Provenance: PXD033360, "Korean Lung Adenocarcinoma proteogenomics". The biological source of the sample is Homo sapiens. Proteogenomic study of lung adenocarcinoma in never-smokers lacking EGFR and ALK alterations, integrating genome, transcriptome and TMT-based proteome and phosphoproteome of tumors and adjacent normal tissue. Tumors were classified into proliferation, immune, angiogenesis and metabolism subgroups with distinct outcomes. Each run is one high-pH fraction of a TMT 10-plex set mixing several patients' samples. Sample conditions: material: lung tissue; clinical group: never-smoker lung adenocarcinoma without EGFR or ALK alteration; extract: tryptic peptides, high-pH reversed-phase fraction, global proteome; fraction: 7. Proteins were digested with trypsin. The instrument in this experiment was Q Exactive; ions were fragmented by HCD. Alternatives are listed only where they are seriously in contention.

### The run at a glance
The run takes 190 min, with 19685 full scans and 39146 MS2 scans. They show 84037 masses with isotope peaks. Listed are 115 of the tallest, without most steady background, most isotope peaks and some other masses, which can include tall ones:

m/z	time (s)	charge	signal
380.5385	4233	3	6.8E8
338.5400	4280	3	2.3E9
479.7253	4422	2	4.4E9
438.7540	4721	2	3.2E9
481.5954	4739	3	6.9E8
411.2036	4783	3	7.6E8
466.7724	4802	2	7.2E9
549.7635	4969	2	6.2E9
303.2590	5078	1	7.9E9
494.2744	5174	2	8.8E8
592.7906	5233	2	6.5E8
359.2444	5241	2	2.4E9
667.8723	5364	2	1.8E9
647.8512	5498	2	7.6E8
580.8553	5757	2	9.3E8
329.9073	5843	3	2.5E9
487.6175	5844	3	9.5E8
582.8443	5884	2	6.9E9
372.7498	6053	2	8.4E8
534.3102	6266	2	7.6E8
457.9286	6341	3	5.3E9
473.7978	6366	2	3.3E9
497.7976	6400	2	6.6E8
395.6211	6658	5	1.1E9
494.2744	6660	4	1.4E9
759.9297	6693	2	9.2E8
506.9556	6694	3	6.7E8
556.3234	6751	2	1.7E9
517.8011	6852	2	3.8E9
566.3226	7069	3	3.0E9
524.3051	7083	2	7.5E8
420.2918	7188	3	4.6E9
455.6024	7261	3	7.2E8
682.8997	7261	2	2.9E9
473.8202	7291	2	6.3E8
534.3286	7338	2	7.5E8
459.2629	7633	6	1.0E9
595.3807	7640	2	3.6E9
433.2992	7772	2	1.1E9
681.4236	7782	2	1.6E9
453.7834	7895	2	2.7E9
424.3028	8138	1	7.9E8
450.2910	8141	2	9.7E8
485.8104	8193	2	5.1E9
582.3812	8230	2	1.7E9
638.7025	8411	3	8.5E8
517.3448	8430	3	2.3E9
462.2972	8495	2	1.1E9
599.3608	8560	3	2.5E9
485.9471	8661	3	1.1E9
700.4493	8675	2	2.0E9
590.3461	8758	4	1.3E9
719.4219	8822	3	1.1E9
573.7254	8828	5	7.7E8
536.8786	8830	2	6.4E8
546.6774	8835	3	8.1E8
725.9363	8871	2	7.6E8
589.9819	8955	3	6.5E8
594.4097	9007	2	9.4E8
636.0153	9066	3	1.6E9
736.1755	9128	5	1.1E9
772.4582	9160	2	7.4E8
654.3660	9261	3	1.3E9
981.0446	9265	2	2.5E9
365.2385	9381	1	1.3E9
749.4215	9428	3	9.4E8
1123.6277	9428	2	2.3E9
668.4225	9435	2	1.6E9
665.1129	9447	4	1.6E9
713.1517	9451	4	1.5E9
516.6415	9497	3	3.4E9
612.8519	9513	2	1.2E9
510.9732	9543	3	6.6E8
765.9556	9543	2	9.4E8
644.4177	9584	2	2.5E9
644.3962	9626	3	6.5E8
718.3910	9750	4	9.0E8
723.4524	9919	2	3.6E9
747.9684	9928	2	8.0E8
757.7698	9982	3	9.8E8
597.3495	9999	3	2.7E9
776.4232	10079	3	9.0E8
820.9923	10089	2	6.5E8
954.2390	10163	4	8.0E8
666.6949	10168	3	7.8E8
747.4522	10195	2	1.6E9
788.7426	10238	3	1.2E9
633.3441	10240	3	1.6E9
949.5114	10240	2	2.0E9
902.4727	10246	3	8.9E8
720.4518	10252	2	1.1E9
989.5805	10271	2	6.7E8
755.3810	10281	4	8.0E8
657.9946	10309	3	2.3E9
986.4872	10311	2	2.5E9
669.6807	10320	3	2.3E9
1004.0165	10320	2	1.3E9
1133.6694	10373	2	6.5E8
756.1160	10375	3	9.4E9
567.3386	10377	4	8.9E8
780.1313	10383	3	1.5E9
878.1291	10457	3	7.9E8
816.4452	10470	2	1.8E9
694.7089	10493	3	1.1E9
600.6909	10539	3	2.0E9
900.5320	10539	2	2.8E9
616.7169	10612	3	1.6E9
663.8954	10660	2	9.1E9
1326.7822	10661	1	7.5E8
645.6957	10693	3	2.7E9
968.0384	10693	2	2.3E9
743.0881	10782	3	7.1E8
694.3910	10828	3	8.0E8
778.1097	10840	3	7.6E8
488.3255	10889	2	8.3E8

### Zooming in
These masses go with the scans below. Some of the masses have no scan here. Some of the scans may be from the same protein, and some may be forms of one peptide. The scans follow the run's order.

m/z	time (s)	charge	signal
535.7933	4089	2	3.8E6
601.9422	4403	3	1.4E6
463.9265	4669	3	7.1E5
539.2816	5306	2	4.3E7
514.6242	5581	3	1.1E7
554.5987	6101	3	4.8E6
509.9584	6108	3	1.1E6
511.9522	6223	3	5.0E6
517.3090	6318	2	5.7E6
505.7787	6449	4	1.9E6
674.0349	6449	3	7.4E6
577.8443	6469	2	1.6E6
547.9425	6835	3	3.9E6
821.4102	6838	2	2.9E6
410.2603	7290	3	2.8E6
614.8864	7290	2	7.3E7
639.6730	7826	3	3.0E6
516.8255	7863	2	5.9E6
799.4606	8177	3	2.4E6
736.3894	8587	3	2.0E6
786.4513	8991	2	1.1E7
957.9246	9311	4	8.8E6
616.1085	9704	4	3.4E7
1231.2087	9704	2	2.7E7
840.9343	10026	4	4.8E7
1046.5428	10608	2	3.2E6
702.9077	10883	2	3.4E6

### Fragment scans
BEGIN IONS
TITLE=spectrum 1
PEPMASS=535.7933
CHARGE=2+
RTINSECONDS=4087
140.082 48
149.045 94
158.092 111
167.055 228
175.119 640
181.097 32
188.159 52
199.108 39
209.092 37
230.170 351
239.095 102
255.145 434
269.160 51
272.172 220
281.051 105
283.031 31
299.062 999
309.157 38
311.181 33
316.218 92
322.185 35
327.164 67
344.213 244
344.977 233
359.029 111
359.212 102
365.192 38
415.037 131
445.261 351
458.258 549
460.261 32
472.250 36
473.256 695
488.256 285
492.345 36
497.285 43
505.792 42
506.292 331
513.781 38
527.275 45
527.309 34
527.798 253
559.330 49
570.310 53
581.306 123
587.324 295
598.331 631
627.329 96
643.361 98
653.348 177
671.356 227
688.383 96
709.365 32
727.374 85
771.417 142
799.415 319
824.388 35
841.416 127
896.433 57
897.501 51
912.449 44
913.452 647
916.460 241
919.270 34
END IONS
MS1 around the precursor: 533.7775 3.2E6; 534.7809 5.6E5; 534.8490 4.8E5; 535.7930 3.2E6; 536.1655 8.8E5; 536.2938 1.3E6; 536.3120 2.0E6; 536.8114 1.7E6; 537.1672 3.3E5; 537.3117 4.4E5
Annotation: 175.119 y1 +R | 272.172 y2 +P | 598.331 y5 +PTQ | 727.374 y6 +E | 344.213 b1 +[TMT6plex]-N | 473.256 b2 +E | 570.310 b3 +P | 671.356 b4 +T | 799.415 b5 +Q | 158.092 y1-17 | 255.145 y2-17 | 581.306 y5-17 | 709.365 y6-18 | 653.348 b4-18 | 316.218 a1 | 445.261 a2 | 643.361 a4 | 771.417 a5 | 527.275 parent-17^2+ | 181.097 internal PT-18 | 199.108 internal PT | 309.157 internal PTQ-18 | 327.164 internal PTQ | 230.170 cleaved tag
Call: [TMT6plex]-NEPTQPR (0.98)
From: PDZ and LIM domain protein 3 (PDLIM3, Q53GG5)

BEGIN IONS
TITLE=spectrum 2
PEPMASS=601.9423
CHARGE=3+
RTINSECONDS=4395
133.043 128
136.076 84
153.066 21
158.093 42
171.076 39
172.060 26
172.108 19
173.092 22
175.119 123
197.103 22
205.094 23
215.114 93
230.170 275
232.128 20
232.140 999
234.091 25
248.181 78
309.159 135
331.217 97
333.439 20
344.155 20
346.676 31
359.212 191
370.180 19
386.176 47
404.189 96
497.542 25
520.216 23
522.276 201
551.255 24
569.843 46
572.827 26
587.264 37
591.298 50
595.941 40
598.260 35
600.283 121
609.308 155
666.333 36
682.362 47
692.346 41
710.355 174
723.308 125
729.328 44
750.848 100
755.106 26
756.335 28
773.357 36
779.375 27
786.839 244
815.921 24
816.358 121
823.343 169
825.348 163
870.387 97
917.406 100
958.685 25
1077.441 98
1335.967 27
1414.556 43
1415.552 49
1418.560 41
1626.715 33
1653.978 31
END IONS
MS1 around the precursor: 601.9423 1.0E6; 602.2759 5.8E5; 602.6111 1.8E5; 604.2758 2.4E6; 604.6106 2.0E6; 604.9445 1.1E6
Annotation: 175.119 y1 +R | 232.140 y2 +G | 404.189 y4 +GD | 309.159 y6^2+ +GR | 598.260 y11^2+ | 723.308 y13^2+ +YS | 359.212 b1 +[TMT6plex]-E | 522.276 b2 +Y | 609.308 b3 +S | 710.355 b4 +T | 870.387 b5 +C[Carbamidomethyl] | 729.328 b11^2+ | 786.839 b12^2+ +D | 158.093 y1-17 | 215.114 y2-17 | 386.176 y4-18 | 600.283 y6-17 | 816.358 y8-17 | 917.406 y9-17 | 1077.441 y10-17 | 591.298 b3-18 | 692.346 b4-18 | 331.217 a1 | 682.362 a4 | 595.941 parent-18^3+ | 133.043 C(cam) immonium | 136.076 Y immonium | 230.170 cleaved tag
Call: [TMT6plex]-EYSTC[Carbamidomethyl]TSEGRGDGR (0.99)
From: Matrix metalloproteinase-9 (MMP9, P14780)

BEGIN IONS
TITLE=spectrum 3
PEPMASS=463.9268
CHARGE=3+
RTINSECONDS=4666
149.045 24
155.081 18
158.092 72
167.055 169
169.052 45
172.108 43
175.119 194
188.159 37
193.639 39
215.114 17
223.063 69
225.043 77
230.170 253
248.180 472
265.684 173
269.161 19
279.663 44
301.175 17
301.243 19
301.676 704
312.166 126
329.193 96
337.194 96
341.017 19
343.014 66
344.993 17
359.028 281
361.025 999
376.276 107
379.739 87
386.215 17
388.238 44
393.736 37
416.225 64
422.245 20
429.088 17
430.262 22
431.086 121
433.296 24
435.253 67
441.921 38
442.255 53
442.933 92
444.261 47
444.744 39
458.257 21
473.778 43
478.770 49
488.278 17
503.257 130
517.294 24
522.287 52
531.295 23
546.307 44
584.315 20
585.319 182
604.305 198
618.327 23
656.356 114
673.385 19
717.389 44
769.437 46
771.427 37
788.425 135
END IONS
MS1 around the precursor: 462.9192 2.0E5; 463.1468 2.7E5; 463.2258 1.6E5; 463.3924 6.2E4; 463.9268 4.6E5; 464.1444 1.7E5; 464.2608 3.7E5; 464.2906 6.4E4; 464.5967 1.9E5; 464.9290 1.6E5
Annotation: 175.119 y1 +R | 329.193 y3 +PG | 416.225 y4 +S | 503.257 y5 +S | 604.305 y6 +T | 717.389 y7 +L | 788.425 y8 +A | 193.639 b1^2+ +[TMT6plex]-R | 301.676 b3^2+ +TD | 673.385 b4 +A | 337.194 b4^2+ | 393.736 b5^2+ +L | 444.261 b6^2+ +T | 531.295 b8^2+ +SS | 158.092 y1-17 | 215.114 y2-17 | 312.166 y3-17 | 585.319 b3-17 | 656.356 b4-17 | 769.437 b5-17 | 435.253 b6-18^2+ | 478.770 b7-18^2+ | 522.287 b8-18^2+ | 155.081 internal PG | 230.170 cleaved tag
Call: [TMT6plex]-RTDALTSSPGR (0.99)
From: DNA replication licensing factor MCM2 (MCM2, P49736)

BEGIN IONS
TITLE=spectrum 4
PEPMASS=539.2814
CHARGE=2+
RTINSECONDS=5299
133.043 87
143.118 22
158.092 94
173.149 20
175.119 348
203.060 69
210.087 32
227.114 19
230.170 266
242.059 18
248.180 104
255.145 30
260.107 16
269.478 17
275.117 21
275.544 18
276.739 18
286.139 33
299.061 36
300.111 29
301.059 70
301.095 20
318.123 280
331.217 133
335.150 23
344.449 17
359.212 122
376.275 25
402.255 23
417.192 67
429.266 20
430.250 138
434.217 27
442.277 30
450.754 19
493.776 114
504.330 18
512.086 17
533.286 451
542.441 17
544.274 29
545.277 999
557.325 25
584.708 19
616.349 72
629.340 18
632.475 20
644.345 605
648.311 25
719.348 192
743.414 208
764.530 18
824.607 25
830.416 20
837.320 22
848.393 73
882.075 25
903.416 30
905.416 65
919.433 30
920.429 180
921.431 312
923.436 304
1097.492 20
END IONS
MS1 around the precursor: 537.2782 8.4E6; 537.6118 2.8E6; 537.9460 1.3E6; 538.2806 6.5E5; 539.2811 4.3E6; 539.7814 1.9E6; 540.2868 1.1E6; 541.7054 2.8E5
Annotation: 175.119 y1 +R | 335.150 y2 +C[Carbamidomethyl] | 434.217 y3 +V | 533.286 y4 +V | 648.311 y5 +D | 719.348 y6 +A | 359.212 b1 +[TMT6plex]-E | 430.250 b2 +A | 545.277 b3 +D | 644.345 b4 +V | 743.414 b5 +V | 158.092 y1-17 | 318.123 y2-17 | 417.192 y3-17 | 331.217 a1 | 402.255 a2 | 616.349 a4 | 260.107 internal VC[Carbamidomethyl] | 286.139 internal ADV | 133.043 C(cam) immonium | 230.170 cleaved tag
Call: [TMT6plex]-EADVVC[Carbamidomethyl]R (0.99)
From: Scavenger receptor cysteine-rich type 1 protein M130 (CD163, Q86VB7)

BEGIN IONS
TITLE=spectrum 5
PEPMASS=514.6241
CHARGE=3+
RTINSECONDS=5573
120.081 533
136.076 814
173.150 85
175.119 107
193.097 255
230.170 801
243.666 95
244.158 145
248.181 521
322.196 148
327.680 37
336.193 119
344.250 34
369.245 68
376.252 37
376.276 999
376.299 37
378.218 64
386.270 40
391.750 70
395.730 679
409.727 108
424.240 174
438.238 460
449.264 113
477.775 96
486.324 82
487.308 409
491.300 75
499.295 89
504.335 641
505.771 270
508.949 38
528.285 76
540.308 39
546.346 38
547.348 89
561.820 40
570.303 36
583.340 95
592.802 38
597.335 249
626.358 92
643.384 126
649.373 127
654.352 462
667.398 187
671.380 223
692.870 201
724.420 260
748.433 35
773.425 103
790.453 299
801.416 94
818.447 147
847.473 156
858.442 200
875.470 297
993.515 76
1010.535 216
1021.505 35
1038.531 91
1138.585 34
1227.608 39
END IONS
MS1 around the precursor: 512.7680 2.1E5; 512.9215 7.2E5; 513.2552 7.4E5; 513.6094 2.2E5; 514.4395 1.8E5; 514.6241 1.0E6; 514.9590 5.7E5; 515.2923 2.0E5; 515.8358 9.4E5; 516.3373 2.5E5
Annotation: 376.276 y1 +K[TMT6plex] | 504.335 y2 +Q | 667.398 y3 +Y | 724.420 y4 +G | 386.270 b1 +[TMT6plex]-R | 671.380 b6 | 336.193 b6^2+ | 818.447 b7 +F | 409.727 b7^2+ | 875.470 b8 +G | 438.238 b8^2+ | 1038.531 b9 +Y | 486.324 y2-18 | 487.308 y2-17 | 244.158 y2-17^2+ | 540.308 b4-17 | 597.335 b5-17 | 654.352 b6-17 | 327.680 b6-17^2+ | 801.416 b7-17 | 858.442 b8-17 | 1021.505 b9-17 | 643.384 a6 | 790.453 a7 | 847.473 a8 | 1010.535 a9 | 508.949 parent-17^3+ | 120.081 F immonium | 136.076 Y immonium | 230.170 cleaved tag
Call: [TMT6plex]-RGGGGGFGYQK[TMT6plex] (0.99)
From: ATP-dependent RNA helicase DDX18 (DDX18, Q9NVP1)

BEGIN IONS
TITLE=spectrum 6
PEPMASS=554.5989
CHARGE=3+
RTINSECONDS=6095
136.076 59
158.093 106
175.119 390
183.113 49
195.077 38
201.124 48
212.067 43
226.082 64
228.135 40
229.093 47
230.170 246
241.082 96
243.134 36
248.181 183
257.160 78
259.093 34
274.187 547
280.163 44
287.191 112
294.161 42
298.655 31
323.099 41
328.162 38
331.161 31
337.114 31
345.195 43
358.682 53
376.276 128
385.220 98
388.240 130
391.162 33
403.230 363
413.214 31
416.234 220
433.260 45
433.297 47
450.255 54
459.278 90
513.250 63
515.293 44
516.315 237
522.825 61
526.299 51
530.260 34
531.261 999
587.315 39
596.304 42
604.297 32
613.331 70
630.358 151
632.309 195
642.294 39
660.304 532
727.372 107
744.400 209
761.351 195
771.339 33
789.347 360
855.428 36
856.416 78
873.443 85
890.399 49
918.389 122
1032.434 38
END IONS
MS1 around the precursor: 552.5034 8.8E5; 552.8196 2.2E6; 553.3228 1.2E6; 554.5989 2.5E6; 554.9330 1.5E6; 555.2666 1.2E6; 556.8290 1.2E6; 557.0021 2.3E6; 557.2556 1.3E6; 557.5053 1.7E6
Annotation: 175.119 y1 +R | 274.187 y2 +V | 403.230 y3 +E | 516.315 y4 +L | 630.358 y5 +N | 744.400 y6 +N | 873.443 y7 +E | 287.191 b1 +[TMT6plex]-G | 416.234 b2 +E | 531.261 b3 +D | 660.304 b4 +E | 789.347 b5 +E | 918.389 b6 +E | 1032.434 b7 +N | 158.093 y1-17 | 257.160 y2-17 | 385.220 y3-18 | 613.331 y5-17 | 727.372 y6-17 | 855.428 y7-18 | 856.416 y7-17 | 513.250 b3-18 | 642.294 b4-18 | 771.339 b5-18 | 388.240 a2 | 632.309 a4 | 761.351 a5 | 890.399 a6 | 228.135 internal NL | 229.093 internal NN | 241.082 internal EE-18 | 243.134 internal LE | 259.093 internal EE | 230.170 cleaved tag
Call: [TMT6plex]-GEDEEENNLEVR (0.99)
From: Dolichyl-diphosphooligosaccharide--protein glycosyltransferase subunit 1 (RPN1, P04843)

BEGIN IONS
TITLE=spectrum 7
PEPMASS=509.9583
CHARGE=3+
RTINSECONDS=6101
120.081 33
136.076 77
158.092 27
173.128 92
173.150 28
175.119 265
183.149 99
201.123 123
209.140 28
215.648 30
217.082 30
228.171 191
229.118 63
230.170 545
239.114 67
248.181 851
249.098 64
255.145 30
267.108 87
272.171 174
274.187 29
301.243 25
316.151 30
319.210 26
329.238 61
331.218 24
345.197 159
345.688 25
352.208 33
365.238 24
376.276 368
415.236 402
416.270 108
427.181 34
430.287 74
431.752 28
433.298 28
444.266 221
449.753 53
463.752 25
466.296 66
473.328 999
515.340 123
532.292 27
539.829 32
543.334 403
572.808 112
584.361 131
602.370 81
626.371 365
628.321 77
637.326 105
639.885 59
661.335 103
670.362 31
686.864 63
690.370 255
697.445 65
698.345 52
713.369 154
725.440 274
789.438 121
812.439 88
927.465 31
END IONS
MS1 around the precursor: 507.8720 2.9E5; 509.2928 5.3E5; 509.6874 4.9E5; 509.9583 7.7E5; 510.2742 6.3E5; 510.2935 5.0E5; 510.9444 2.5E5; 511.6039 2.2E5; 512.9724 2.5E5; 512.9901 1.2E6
Annotation: 376.276 y1 +K[TMT6plex] | 473.328 y2 +P | 602.370 y3 +E | 345.197 b1 +[TMT6plex]-D | 444.266 b2 +V | 543.334 b3 +V | 690.370 b4 +M[Oxidation] | 789.438 b5 +V | 463.752 b6^2+ +H | 584.361 y3-18 | 626.371 b4-64 | 725.440 b5-64 | 416.270 a2 | 515.340 a3 | 230.170 cleaved tag
Call: [TMT6plex]-DVVM[Oxidation]VHEPK[TMT6plex] (0.99)
From: Kinesin-like protein KIF2A (KIF2A, O00139)

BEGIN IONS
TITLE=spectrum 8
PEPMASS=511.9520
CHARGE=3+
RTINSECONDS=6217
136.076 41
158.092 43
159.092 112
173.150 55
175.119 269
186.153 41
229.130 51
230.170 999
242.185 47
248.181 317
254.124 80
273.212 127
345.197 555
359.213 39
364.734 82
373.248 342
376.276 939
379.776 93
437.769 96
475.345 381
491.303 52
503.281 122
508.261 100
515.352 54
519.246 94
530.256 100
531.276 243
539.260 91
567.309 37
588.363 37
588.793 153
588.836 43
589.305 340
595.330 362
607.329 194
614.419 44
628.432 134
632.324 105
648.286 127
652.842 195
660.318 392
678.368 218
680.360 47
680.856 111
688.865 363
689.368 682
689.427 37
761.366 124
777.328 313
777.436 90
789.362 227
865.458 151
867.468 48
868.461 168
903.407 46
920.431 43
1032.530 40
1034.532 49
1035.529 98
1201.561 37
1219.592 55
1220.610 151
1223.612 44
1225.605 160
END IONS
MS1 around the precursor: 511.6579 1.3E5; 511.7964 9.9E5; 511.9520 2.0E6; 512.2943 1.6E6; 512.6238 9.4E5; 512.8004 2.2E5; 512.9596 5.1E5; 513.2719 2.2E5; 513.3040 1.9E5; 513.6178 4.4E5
Annotation: 376.276 y1 +K[TMT6plex] | 475.345 y2 +V | 373.248 y4^2+ +NR | 437.769 y5^2+ +E | 595.330 y7^2+ +WE | 345.197 b1 +[TMT6plex]-D | 531.276 b2 +W | 660.318 b3 +E | 789.362 b4 +E | 903.407 b5 +N | 530.256 b6^2+ +R | 614.419 y3-17 | 364.734 y4-17^2+ | 503.281 a2 | 632.324 a3 | 761.366 a4 | 159.092 W immonium | 230.170 cleaved tag
Call: [TMT6plex]-DWEENRVK[TMT6plex] (0.99)
From: Unconventional myosin-If (MYO1F, O00160)

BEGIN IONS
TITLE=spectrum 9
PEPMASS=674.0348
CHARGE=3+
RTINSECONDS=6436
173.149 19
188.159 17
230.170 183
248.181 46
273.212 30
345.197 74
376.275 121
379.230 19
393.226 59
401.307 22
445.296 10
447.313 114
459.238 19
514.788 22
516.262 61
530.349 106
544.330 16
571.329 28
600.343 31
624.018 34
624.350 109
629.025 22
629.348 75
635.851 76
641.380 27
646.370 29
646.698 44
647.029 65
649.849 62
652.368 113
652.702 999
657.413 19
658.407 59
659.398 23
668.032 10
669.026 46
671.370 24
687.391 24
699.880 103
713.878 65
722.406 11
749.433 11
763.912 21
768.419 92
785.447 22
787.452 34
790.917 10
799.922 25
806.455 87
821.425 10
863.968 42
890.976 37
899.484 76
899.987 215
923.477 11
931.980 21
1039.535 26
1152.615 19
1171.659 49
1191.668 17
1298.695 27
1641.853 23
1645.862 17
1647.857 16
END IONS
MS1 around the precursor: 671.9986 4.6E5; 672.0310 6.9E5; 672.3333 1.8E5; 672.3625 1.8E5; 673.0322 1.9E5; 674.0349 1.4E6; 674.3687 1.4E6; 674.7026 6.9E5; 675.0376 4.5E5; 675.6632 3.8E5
Annotation: 376.275 y1 +K[TMT6plex] | 447.313 y2 +A | 722.406 y4 +QM[Oxidation] | 345.197 b1 +[TMT6plex]-D | 459.238 b2 +N | 516.262 b3 +G | 629.348 b4 +I | 785.447 b5 +R | 393.226 b5^2+ | 1298.695 b10 | 649.849 b10^2+ | 713.878 b11^2+ +Q | 530.349 y3-64 | 658.407 y4-64 | 787.452 y5-64 | 1171.659 y9-64 | 768.419 b5-17 | 1039.535 b8-17 | 1152.615 b9-17 | 652.702 parent-64^3+ | 668.032 parent-18^3+ | 230.170 cleaved tag
Call: [TMT6plex]-DNGIRPSSLEQM[Oxidation]AK[TMT6plex] (0.99)
From: Trifunctional enzyme subunit beta, mitochondrial (HADHB, P55084)

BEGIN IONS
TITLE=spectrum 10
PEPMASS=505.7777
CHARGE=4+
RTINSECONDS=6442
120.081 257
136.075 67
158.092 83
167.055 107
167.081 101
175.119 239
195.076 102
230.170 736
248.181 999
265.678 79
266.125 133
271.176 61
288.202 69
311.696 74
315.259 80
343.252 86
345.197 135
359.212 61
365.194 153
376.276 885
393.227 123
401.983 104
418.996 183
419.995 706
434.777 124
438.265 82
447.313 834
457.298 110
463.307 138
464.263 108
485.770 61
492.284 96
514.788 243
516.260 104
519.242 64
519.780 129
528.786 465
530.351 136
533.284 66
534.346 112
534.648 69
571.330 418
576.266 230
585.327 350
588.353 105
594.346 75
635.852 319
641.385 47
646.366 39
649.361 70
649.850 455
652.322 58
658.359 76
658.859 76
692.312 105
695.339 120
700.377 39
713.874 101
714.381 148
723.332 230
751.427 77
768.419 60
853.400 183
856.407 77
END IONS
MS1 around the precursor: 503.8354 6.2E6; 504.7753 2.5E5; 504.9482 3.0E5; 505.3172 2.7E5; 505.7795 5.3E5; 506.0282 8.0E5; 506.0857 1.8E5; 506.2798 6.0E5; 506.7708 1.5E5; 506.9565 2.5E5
Same neutral mass as scan 9, at another charge and at about the same time. Recurring here: scan 9's b1, b3, b5^2+, b10^2+, b11^2+, y1 and y2.
Annotation: 376.276 y1 +K[TMT6plex] | 447.313 y2 +A | 594.346 y3 +M[Oxidation] | 345.197 b1 +[TMT6plex]-D | 516.260 b3 +NG | 393.227 b5^2+ +IR | 528.786 b8^2+ +PSS | 585.327 b9^2+ +L | 649.850 b10^2+ +E | 713.874 b11^2+ +Q | 530.351 y3-64 | 768.419 b5-17 | 519.780 b8-18^2+ | 230.170 cleaved tag | 714.381 b11^2+ isotope
Call: [TMT6plex]-DNGIRPSSLEQM[Oxidation]AK[TMT6plex] (0.99)
From: Trifunctional enzyme subunit beta, mitochondrial (HADHB, P55084)

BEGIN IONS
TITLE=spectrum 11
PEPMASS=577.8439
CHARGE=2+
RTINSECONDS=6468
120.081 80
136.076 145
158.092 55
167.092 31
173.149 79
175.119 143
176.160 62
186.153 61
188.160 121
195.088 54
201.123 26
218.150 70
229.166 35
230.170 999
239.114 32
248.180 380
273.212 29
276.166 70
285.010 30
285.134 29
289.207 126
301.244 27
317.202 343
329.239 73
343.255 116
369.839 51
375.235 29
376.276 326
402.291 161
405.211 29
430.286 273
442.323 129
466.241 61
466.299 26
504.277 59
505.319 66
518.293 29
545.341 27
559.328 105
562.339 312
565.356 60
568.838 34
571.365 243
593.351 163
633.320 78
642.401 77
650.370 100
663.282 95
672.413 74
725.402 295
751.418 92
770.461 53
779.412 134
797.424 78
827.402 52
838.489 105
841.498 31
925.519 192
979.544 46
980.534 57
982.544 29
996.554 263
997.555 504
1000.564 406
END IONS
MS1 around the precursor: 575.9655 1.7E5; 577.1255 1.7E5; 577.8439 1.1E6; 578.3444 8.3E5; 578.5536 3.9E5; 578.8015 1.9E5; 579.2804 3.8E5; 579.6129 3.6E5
Annotation: no assignments
Call: no peptide assigned

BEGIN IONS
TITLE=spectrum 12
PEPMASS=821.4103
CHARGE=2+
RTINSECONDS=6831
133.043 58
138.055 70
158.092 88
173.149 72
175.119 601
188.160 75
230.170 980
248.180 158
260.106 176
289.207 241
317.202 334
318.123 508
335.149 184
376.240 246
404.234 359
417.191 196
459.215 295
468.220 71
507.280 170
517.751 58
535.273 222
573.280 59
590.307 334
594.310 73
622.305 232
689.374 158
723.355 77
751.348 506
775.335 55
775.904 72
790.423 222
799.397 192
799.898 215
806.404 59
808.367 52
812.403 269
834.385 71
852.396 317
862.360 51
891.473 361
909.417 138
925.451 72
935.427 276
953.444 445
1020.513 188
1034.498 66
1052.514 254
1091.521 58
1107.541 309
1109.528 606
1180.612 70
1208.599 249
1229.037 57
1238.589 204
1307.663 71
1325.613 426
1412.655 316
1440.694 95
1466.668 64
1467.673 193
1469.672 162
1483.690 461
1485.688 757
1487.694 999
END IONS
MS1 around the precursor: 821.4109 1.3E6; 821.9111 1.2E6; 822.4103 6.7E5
Annotation: 175.119 y1 +R | 335.149 y2 +C[Carbamidomethyl] | 590.307 y5 +GVV | 689.374 y6 +V | 790.423 y7 +T | 891.473 y8 +T | 1020.513 y9 +E | 1107.541 y10 +S | 1238.589 y11 +M | 1325.613 y12 +S | 317.202 b1 +[TMT6plex]-S | 404.234 b2 +S | 535.273 b3 +M | 622.305 b4 +S | 751.348 b5 +E | 852.396 b6 +T | 953.444 b7 +T | 1052.514 b8 +V | 1109.528 b9 +G | 1208.599 b10 +V | 1307.663 b11 +V | 158.092 y1-17 | 318.123 y2-17 | 417.191 y3-17 | 573.280 y5-17 | 834.385 b6-18 | 935.427 b7-18 | 1034.498 b8-18 | 1091.521 b9-18 | 289.207 a1 | 376.240 a2 | 507.280 a3 | 594.310 a4 | 723.355 a5 | 925.451 a7 | 1180.612 a10 | 812.403 parent-18^2+ | 260.106 internal VC[Carbamidomethyl] | 133.043 C(cam) immonium | 230.170 cleaved tag
Call: [TMT6plex]-SSMSETTVGVVC[Carbamidomethyl]R (0.99)
From: Scavenger receptor cysteine-rich type 1 protein M130 (CD163, Q86VB7)

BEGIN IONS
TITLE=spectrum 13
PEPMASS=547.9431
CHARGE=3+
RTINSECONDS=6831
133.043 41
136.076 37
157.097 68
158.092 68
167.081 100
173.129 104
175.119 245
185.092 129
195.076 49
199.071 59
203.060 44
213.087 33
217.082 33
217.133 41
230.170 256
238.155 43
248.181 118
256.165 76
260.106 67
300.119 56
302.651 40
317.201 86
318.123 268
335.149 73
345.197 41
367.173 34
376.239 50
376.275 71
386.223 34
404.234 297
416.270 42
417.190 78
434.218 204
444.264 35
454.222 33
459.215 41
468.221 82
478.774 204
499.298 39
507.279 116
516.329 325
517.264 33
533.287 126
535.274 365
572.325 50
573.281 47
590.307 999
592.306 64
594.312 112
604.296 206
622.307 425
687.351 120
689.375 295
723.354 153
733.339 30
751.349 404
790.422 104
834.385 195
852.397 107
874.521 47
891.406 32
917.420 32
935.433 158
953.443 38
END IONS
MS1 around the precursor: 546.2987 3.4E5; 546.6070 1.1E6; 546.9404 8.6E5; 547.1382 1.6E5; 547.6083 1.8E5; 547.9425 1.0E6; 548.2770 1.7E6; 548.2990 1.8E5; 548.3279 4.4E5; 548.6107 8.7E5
The same neutral mass as scan 12, at another charge and at about the same time. Recurring here: scan 12's b5, b6, b7, y1, y2, y5, y6 and y7.
Annotation: 175.119 y1 +R | 335.149 y2 +C[Carbamidomethyl] | 434.218 y3 +V | 533.287 y4 +V | 590.307 y5 +G | 689.375 y6 +V | 790.422 y7 +T | 317.201 b1 +[TMT6plex]-S | 404.234 b2 +S | 535.274 b3 +M | 622.307 b4 +S | 751.349 b5 +E | 852.397 b6 +T | 953.443 b7 +T | 158.092 y1-17 | 318.123 y2-17 | 417.190 y3-17 | 573.281 y5-17 | 386.223 b2-18 | 517.264 b3-18 | 604.296 b4-18 | 733.339 b5-18 | 834.385 b6-18 | 935.433 b7-18 | 376.239 a2 | 507.279 a3 | 594.312 a4 | 723.354 a5 | 157.097 internal VG | 199.071 internal SE-18 | 217.082 internal SE | 256.165 internal VGV | 260.106 internal VC[Carbamidomethyl] | 133.043 C(cam) immonium | 230.170 cleaved tag
Call: [TMT6plex]-SSMSETTVGVVC[Carbamidomethyl]R (0.99)
From: Scavenger receptor cysteine-rich type 1 protein M130 (CD163, Q86VB7)

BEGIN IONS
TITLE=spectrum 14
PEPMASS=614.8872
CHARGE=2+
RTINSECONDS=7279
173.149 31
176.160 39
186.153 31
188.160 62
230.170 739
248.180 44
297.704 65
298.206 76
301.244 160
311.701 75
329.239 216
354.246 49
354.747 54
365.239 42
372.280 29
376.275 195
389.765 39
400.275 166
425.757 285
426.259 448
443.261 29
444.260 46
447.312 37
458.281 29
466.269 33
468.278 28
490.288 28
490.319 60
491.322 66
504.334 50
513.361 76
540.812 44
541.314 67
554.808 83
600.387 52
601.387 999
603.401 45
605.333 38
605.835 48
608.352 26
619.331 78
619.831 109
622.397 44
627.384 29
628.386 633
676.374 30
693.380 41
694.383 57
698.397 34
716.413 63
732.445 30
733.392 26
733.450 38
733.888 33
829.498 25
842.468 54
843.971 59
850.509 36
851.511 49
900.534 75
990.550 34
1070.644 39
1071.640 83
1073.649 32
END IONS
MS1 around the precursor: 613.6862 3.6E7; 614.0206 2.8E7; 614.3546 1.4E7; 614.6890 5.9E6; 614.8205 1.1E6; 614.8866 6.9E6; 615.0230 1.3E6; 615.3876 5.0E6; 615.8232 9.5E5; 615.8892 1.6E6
Annotation: 376.275 y1 +K[TMT6plex] | 447.312 y2 +A | 504.334 y3 +G | 601.387 y4 +P | 716.413 y5 +D | 829.498 y6 +L | 900.534 y7 +A | 329.239 b1 +[TMT6plex]-V | 400.275 b2 +A | 513.361 b3 +L | 628.386 b4 +D | 698.397 y5-18 | 301.244 a1 | 372.280 a2 | 230.170 cleaved tag
Call: [TMT6plex]-VALDPGAK[TMT6plex] (0.99)
From: Dolichyl-diphosphooligosaccharide--protein glycosyltransferase subunit 1 (RPN1, P04843)

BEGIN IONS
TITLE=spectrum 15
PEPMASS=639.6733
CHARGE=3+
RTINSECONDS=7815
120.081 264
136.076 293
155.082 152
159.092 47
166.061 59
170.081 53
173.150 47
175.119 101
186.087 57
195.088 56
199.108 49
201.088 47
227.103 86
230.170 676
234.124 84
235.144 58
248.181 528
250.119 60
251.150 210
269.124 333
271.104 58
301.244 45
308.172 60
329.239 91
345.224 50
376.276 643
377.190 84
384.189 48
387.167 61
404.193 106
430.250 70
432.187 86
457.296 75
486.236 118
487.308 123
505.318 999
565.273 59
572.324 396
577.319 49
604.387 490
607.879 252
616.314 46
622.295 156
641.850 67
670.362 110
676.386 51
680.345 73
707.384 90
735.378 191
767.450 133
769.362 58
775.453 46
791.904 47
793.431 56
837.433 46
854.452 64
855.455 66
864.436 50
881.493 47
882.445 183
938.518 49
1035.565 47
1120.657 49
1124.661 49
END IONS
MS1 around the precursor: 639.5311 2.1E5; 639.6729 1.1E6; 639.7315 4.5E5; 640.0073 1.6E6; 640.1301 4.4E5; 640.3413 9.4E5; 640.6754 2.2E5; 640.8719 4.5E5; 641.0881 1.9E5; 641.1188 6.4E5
Annotation: 376.276 y1 +K[TMT6plex] | 505.318 y2 +E | 604.387 y3 +V | 767.450 y4 +Y | 881.493 y5 +N | 938.518 y6 +G | 1035.565 y7 +P | 251.150 b2 +LH | 308.172 b3 +G | 565.273 b5 +QE | 622.295 b6 +G | 735.378 b7 +L | 882.445 b8 +F | 487.308 y2-18 | 864.436 b8-18 | 707.384 a7 | 854.452 a8 | 155.082 internal PG | 186.087 internal GQ | 195.088 internal HG | 269.124 internal PGN | 432.187 internal PGNY | 120.081 F immonium | 136.076 Y immonium | 230.170 cleaved tag | 855.455 a8 isotope
Call: LHGQEGLFPGNYVEK[TMT6plex] (0.99)
From: Unconventional myosin-If (MYO1F, O00160)

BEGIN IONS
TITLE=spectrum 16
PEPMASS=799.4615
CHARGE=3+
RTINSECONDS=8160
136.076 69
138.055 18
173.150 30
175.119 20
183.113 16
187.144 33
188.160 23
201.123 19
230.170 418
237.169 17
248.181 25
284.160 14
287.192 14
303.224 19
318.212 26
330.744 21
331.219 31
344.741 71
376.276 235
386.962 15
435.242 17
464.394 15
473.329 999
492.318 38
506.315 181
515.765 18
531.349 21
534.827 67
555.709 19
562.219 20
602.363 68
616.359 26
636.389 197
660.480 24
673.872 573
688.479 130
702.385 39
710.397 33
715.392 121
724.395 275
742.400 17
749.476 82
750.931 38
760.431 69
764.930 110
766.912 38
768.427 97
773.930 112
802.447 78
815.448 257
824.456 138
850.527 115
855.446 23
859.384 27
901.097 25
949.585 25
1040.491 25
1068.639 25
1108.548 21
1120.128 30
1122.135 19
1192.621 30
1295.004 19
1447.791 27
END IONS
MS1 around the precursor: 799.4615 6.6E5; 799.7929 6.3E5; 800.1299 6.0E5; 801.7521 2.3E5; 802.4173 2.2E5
Annotation: 376.276 y1 +K[TMT6plex] | 473.329 y2 +P | 237.169 y2^2+ | 636.389 y3 +Y | 749.476 y4 +L | 850.527 y5 +T | 949.585 y6 +V | 331.219 b1 +[TMT6plex]-T | 688.479 b2 +K[TMT6plex] | 344.741 b2^2+ | 506.315 b5^2+ +PPE | 1068.639 b6 +G | 534.827 b6^2+ | 616.359 b7^2+ +Y | 673.872 b8^2+ +D | 1447.791 b9 +T | 724.395 b9^2+ | 773.930 b10^2+ +V | 824.456 b11^2+ +T | 715.392 b9-18^2+ | 764.930 b10-18^2+ | 815.448 b11-18^2+ | 303.224 a1 | 660.480 a2 | 183.113 internal TV-18 | 201.123 internal TV | 562.219 internal PEGYD | 136.076 Y immonium | 230.170 cleaved tag
Call: [TMT6plex]-TK[TMT6plex]PPEGYDTVTLYPK[TMT6plex] (0.99)
From: PDZ and LIM domain protein 3 (PDLIM3, Q53GG5)

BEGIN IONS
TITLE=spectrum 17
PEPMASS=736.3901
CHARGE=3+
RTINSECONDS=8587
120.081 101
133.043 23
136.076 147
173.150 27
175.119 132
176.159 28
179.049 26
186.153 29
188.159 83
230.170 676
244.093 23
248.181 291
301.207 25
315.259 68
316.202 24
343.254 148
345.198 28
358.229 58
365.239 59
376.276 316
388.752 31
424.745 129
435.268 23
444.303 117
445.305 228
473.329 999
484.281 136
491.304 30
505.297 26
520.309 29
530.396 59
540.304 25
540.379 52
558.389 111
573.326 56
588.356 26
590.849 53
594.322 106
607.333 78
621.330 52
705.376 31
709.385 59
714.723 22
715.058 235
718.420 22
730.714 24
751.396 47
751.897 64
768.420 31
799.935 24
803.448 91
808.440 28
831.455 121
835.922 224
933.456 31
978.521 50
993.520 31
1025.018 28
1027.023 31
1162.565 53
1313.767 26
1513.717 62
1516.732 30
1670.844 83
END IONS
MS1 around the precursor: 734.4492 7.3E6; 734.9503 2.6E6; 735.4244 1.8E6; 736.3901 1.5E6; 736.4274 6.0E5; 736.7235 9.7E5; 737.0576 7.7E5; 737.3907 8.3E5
Annotation: 376.276 y1 +K[TMT6plex] | 473.329 y2 +P | 588.356 y3 +D | 803.448 y5 +SQ | 301.207 b1 +[TMT6plex]-A | 424.745 b5^2+ | 358.229 b4-18^2+ | 831.455 b5-17 | 978.521 b6-17 | 1670.844 b12-64 | 715.058 parent-64^3+ | 730.714 parent-17^3+ | 120.081 F immonium | 136.076 Y immonium | 230.170 cleaved tag
Call: [TMT6plex]-AYLRDFM[Oxidation]YVSQDPK[TMT6plex] (0.90)
From: Trifunctional enzyme subunit beta, mitochondrial (HADHB, P55084)

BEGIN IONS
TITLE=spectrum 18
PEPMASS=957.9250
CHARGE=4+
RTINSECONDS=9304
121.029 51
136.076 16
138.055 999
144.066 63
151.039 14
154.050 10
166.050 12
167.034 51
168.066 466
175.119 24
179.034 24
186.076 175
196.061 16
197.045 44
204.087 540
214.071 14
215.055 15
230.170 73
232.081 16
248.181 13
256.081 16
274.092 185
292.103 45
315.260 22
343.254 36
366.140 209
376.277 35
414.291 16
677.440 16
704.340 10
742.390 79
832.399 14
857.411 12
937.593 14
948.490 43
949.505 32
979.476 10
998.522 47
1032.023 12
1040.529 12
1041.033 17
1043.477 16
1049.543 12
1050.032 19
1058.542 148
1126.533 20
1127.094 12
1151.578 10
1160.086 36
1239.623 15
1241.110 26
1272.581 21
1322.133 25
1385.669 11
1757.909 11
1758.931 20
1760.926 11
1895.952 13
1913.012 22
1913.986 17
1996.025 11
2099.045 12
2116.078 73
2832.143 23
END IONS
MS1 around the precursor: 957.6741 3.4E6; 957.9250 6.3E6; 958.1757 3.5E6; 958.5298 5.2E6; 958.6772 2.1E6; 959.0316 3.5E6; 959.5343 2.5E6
Annotation: 175.119 y1 +R | 742.390 y5 | 857.411 y6 +D | 1043.477 y8 +GE | 1272.581 y10 +TQ | 1385.669 y11 +L | 343.254 b1 +[TMT6plex]-L | 414.291 b2 +A | 315.260 a1 | 138.055 ox HexNAc fragment | 144.066 ox HexNAc fragment | 168.066 ox HexNAc-2H2O | 186.076 ox HexNAc-H2O | 204.087 ox HexNAc | 274.092 ox NeuAc-H2O | 292.103 ox NeuAc | 366.140 ox HexHexNAc | 1058.542 Y1^2+ | 1160.086 Y2^2+ | 1241.110 Y3^2+ | 1322.133 Y4^2+ | 1913.012 Y0 | 2116.078 Y1 | 136.076 Y immonium | 230.170 cleaved tag
Call: [TMT6plex]-LAN[Glycan:HexNAc4Hex5NeuAc1]LTQGEDQYYLR isolated at M+2 (0.90)
From: Clusterin (CLU, P10909)

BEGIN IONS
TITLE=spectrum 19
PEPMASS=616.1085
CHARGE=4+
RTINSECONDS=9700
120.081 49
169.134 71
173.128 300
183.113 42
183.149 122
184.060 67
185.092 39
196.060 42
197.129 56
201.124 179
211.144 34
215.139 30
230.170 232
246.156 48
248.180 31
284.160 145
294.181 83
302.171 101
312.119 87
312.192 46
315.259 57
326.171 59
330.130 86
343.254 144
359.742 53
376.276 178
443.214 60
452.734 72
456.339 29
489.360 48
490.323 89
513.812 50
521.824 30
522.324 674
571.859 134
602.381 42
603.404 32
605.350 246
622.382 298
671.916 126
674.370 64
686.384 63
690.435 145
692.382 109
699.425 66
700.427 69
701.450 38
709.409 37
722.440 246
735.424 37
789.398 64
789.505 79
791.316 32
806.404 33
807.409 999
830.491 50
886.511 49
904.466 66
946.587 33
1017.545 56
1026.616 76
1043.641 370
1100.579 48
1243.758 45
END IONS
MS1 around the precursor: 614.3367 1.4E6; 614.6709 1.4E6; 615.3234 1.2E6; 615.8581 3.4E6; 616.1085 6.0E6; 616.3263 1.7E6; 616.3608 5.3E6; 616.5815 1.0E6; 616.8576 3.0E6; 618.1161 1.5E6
Annotation: 376.276 y1 +K[TMT6plex] | 359.742 y4^2+ +VSR | 946.587 y6 +VE | 1043.641 y7 +P | 522.324 y7^2+ | 571.859 y8^2+ +V | 1243.758 y9 +T | 622.382 y9^2+ | 671.916 y10^2+ +V | 722.440 y11^2+ +T | 343.254 b1 +[TMT6plex]-L | 490.323 b2 +F | 605.350 b3 +D | 692.382 b4 +S | 807.409 b5 +D | 904.466 b6 +P | 1017.545 b7 +I | 602.381 y3-17 | 701.450 y4-17 | 830.491 y5-17 | 1026.616 y7-17 | 513.812 y7-17^2+ | 674.370 b4-18 | 789.398 b5-18 | 1100.579 b8-18 | 315.259 a1 | 169.134 internal VP-28 | 173.128 internal TV-28 | 183.113 internal TV-18 | 183.149 internal PI-28 | 197.129 internal VP | 201.124 internal TV | 211.144 internal PI | 215.139 internal IT | 284.160 internal TVT-18 | 294.181 internal PIT-18 | 302.171 internal TVT | 312.192 internal PIT | 326.171 internal DPI | 120.081 F immonium | 230.170 cleaved tag
Call: [TMT6plex]-LFDSDPITVTVPVEVSRK[TMT6plex] isolated at M+1 (0.99)
From: Clusterin (CLU, P10909)

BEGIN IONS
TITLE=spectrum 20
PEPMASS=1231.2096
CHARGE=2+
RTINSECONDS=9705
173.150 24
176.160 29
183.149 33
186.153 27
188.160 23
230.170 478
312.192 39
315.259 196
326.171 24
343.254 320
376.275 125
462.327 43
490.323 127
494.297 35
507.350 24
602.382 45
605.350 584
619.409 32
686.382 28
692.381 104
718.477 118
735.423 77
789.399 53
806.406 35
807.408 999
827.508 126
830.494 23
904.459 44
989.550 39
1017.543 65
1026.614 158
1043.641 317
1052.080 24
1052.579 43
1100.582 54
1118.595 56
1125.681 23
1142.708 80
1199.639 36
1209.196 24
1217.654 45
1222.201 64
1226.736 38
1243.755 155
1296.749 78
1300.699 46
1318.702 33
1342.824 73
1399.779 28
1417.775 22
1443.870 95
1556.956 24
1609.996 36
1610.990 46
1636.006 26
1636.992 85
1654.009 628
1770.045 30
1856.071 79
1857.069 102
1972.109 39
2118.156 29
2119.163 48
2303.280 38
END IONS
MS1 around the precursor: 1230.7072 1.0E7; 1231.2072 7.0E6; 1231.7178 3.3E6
Annotation: 376.275 y1 +K[TMT6plex] | 619.409 y3 +SR | 718.477 y4 +V | 1043.641 y7 +PVE | 1142.708 y8 +V | 1243.755 y9 +T | 1342.824 y10 +V | 1443.870 y11 +T | 1556.956 y12 +I | 1654.009 y13 +P | 827.508 y13^2+ | 1856.071 y15 +SD | 2118.156 y17 +FD | 343.254 b1 +[TMT6plex]-L | 490.323 b2 +F | 605.350 b3 +D | 692.381 b4 +S | 807.408 b5 +D | 904.459 b6 +P | 1017.543 b7 +I | 1118.595 b8 +T | 1217.654 b9 +V | 1318.702 b10 +T | 1417.775 b11 +V | 602.382 y3-17 | 830.494 y5-17 | 1026.614 y7-17 | 1125.681 y8-17 | 1226.736 y9-17 | 1636.006 y13-18 | 1636.992 y13-17 | 789.399 b5-18 | 1100.582 b8-18 | 1199.639 b9-18 | 1300.699 b10-18 | 315.259 a1 | 462.327 a2 | 989.550 a7 | 1222.201 parent-17^2+ | 312.192 internal PIT | 326.171 internal DPI | 230.170 cleaved tag | 1857.069 y15 isotope | 2119.163 y17 isotope
Call: [TMT6plex]-LFDSDPITVTVPVEVSRK[TMT6plex] isolated at M+1 (0.99)
From: Clusterin (CLU, P10909)

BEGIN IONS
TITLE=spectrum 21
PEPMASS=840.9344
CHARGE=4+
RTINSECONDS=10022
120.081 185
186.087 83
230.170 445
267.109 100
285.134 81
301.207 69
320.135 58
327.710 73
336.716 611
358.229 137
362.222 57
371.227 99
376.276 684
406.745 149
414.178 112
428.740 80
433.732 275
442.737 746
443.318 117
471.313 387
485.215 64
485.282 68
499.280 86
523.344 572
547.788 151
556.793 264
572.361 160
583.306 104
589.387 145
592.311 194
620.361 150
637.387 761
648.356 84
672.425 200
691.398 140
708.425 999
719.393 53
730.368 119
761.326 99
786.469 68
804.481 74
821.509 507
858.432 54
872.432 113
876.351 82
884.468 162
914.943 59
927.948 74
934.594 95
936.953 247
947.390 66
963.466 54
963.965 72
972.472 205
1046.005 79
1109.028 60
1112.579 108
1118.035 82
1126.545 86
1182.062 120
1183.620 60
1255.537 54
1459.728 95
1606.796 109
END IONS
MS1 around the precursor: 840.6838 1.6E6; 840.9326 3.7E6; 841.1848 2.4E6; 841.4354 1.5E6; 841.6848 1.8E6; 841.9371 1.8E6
Annotation: 376.276 y1 +K[TMT6plex] | 523.344 y2 +F | 637.387 y3 +N | 708.425 y4 +A | 821.509 y5 +L | 934.594 y6 +I | 301.207 b1 +[TMT6plex]-A | 358.229 b2 +G | 471.313 b3 +L | 572.361 b4 +T | 719.393 b5 +M[Oxidation] | 620.361 y3-17 | 691.398 y4-17 | 804.481 y5-17 | 884.468 b7-64 | 1112.579 b9-64 | 1183.620 b10-64 | 1459.728 b12-64 | 1606.796 b13-64 | 443.318 a3 | 186.087 internal GQ | 267.109 internal HE | 285.134 internal FH | 414.178 internal EFH | 485.215 internal FHEA | 120.081 F immonium | 230.170 cleaved tag
Call: [TMT6plex]-AGLTM[Oxidation]NDIDAFEFHEAFSGQILANFK[TMT6plex] (0.90)
From: Trifunctional enzyme subunit beta, mitochondrial (HADHB, P55084)

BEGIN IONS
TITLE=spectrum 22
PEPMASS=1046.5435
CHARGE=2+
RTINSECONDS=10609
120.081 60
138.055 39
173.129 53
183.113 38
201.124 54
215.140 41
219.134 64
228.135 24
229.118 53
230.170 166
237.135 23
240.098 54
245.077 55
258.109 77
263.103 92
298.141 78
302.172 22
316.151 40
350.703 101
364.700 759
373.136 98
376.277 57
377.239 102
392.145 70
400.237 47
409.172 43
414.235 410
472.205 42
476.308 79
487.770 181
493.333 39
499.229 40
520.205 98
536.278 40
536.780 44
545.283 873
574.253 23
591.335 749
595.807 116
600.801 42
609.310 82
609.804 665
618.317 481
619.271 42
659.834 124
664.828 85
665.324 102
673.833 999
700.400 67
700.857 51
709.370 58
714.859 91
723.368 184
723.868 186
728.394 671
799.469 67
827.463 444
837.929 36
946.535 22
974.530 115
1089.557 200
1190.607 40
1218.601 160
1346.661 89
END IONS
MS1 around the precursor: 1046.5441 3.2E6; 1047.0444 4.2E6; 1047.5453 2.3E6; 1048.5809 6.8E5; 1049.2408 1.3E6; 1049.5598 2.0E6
Annotation: 219.134 y2 +TV | 377.239 b1 +[TMT6plex]-F | 476.308 b2 +V | 591.335 b3 +D | 728.394 b4 +H | 827.463 b5 +V | 974.530 b6 +F | 1089.557 b7 +D | 1218.601 b8 +E | 609.804 b8^2+ | 1346.661 b9 +Q | 673.833 b9^2+ | 723.368 b10^2+ +V | 201.124 y2-18 | 600.801 b8-18^2+ | 664.828 b9-18^2+ | 665.324 b9-17^2+ | 714.859 b10-17^2+ | 700.400 a4 | 799.469 a5 | 946.535 a6 | 1190.607 a8 | 215.140 internal LT | 228.135 internal QV | 229.118 internal ID | 237.135 internal HV | 240.098 internal EQ-18 | 245.077 internal DE | 258.109 internal EQ | 263.103 internal FD | 298.141 internal IDS-18 | 302.172 internal SLT | 316.151 internal IDS | 373.136 internal DEQ | 392.145 internal FDE | 472.205 internal DEQV | 499.229 internal DHVF | 520.205 internal FDEQ | 120.081 F immonium | 230.170 cleaved tag | 723.868 b10^2+ isotope
Call: [TMT6plex]-FVDHVFDEQVIDSLTV (0.99)
From: Dolichyl-diphosphooligosaccharide--protein glycosyltransferase subunit 1 (RPN1, P04843)

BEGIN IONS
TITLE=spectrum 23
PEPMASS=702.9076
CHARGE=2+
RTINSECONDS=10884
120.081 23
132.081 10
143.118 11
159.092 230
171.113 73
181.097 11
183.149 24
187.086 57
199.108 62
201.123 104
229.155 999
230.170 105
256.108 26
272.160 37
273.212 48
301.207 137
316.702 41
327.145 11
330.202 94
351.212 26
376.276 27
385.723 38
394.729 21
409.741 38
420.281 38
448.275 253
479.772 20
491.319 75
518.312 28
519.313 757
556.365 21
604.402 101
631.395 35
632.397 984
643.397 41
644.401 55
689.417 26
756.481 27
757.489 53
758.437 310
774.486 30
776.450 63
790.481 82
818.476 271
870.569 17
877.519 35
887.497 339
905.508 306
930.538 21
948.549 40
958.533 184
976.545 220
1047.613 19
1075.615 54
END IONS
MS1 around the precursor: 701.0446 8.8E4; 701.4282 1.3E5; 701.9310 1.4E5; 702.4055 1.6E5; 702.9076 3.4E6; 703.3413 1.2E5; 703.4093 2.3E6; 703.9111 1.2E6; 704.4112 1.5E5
Annotation: 229.155 y2 +PL | 330.202 y3 +T | 301.207 b1 +[TMT6plex]-A | 448.275 b2 +F | 519.313 b3 +A | 632.397 b4 +L | 818.476 b5 +W | 905.508 b6 +S | 976.545 b7 +A | 1075.615 b8 +V | 887.497 b6-18 | 958.533 b7-18 | 273.212 a1 | 420.281 a2 | 491.319 a3 | 604.402 a4 | 790.481 a5 | 877.519 a6 | 948.549 a7 | 1047.613 a8 | 143.118 internal AV-28 | 171.113 internal AV | 181.097 internal TP-18 | 199.108 internal TP | 201.123 internal VT | 272.160 internal AVT | 120.081 F immonium | 159.092 W immonium | 230.170 cleaved tag
Call: [TMT6plex]-AFALWSAVTPL (0.99)
From: Matrix metalloproteinase-9 (MMP9, P14780)

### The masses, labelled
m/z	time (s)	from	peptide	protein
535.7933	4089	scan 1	[TMT6plex]-NEPTQPR	PDLIM3
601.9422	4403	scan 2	[TMT6plex]-EYSTC[Carbamidomethyl]TSEGRGDGR	MMP9
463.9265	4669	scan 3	[TMT6plex]-RTDALTSSPGR	MCM2
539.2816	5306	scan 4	[TMT6plex]-EADVVC[Carbamidomethyl]R	CD163
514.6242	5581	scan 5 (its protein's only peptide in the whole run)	[TMT6plex]-RGGGGGFGYQK[TMT6plex]	DDX18 (rests on one peptide)
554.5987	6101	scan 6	[TMT6plex]-GEDEEENNLEVR	RPN1
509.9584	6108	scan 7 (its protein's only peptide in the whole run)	[TMT6plex]-DVVM[Oxidation]VHEPK[TMT6plex]	KIF2A (rests on one peptide)
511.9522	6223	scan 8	[TMT6plex]-DWEENRVK[TMT6plex]	MYO1F
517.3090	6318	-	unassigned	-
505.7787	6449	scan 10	[TMT6plex]-DNGIRPSSLEQM[Oxidation]AK[TMT6plex]	HADHB
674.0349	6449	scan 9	[TMT6plex]-DNGIRPSSLEQM[Oxidation]AK[TMT6plex]	HADHB
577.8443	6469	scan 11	unassigned	-
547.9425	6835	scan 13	[TMT6plex]-SSMSETTVGVVC[Carbamidomethyl]R	CD163
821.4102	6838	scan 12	[TMT6plex]-SSMSETTVGVVC[Carbamidomethyl]R	CD163
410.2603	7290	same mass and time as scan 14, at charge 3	[TMT6plex]-VALDPGAK[TMT6plex]	RPN1
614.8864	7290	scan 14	[TMT6plex]-VALDPGAK[TMT6plex]	RPN1
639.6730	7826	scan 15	LHGQEGLFPGNYVEK[TMT6plex]	MYO1F
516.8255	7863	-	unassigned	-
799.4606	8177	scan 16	[TMT6plex]-TK[TMT6plex]PPEGYDTVTLYPK[TMT6plex]	PDLIM3
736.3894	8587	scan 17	[TMT6plex]-AYLRDFM[Oxidation]YVSQDPK[TMT6plex]	HADHB
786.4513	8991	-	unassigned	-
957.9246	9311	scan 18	[TMT6plex]-LAN[Glycan:HexNAc4Hex5NeuAc1]LTQGEDQYYLR isolated at M+2	CLU
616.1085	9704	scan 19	[TMT6plex]-LFDSDPITVTVPVEVSRK[TMT6plex] isolated at M+1	CLU
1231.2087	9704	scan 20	[TMT6plex]-LFDSDPITVTVPVEVSRK[TMT6plex] isolated at M+1	CLU
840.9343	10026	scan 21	[TMT6plex]-AGLTM[Oxidation]NDIDAFEFHEAFSGQILANFK[TMT6plex]	HADHB
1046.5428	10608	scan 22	[TMT6plex]-FVDHVFDEQVIDSLTV	RPN1
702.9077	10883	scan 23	[TMT6plex]-AFALWSAVTPL	MMP9

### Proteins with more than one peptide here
- Scans 1 and 16: 2 peptides of PDZ and LIM domain protein 3 (PDLIM3, Q53GG5). These scans cover residues 242-248 and 349-363 of its 364 residues.
- Scans 2 and 23: 2 peptides of Matrix metalloproteinase-9 (MMP9, P14780). These scans cover residues 144-154 and 357-370 of its 707 residues.
- Scans 4, 12 and 13: 2 peptides of Scavenger receptor cysteine-rich type 1 protein M130 (CD163, Q86VB7). These scans cover residues 406-412 and 853-865 of its 1156 residues.
- Scans 6, 14 and 22: 3 peptides of Dolichyl-diphosphooligosaccharide--protein glycosyltransferase subunit 1 (RPN1, P04843). These scans cover residues 90-101, 119-126 and 355-370 of its 607 residues.
- Scans 8 and 15: 2 peptides of Unconventional myosin-If (MYO1F, O00160). These scans cover residues 595-602 and 1083-1097 of its 1098 residues.
- Scans 9, 10, 17 and 21: 3 peptides of Trifunctional enzyme subunit beta, mitochondrial (HADHB, P55084). These scans cover residues 278-291, 335-348 and 366-391 of its 474 residues.
- Scans 18, 19 and 20: 2 peptides of Clusterin (CLU, P10909). These scans cover residues 372-385 and 409-426 of its 449 residues.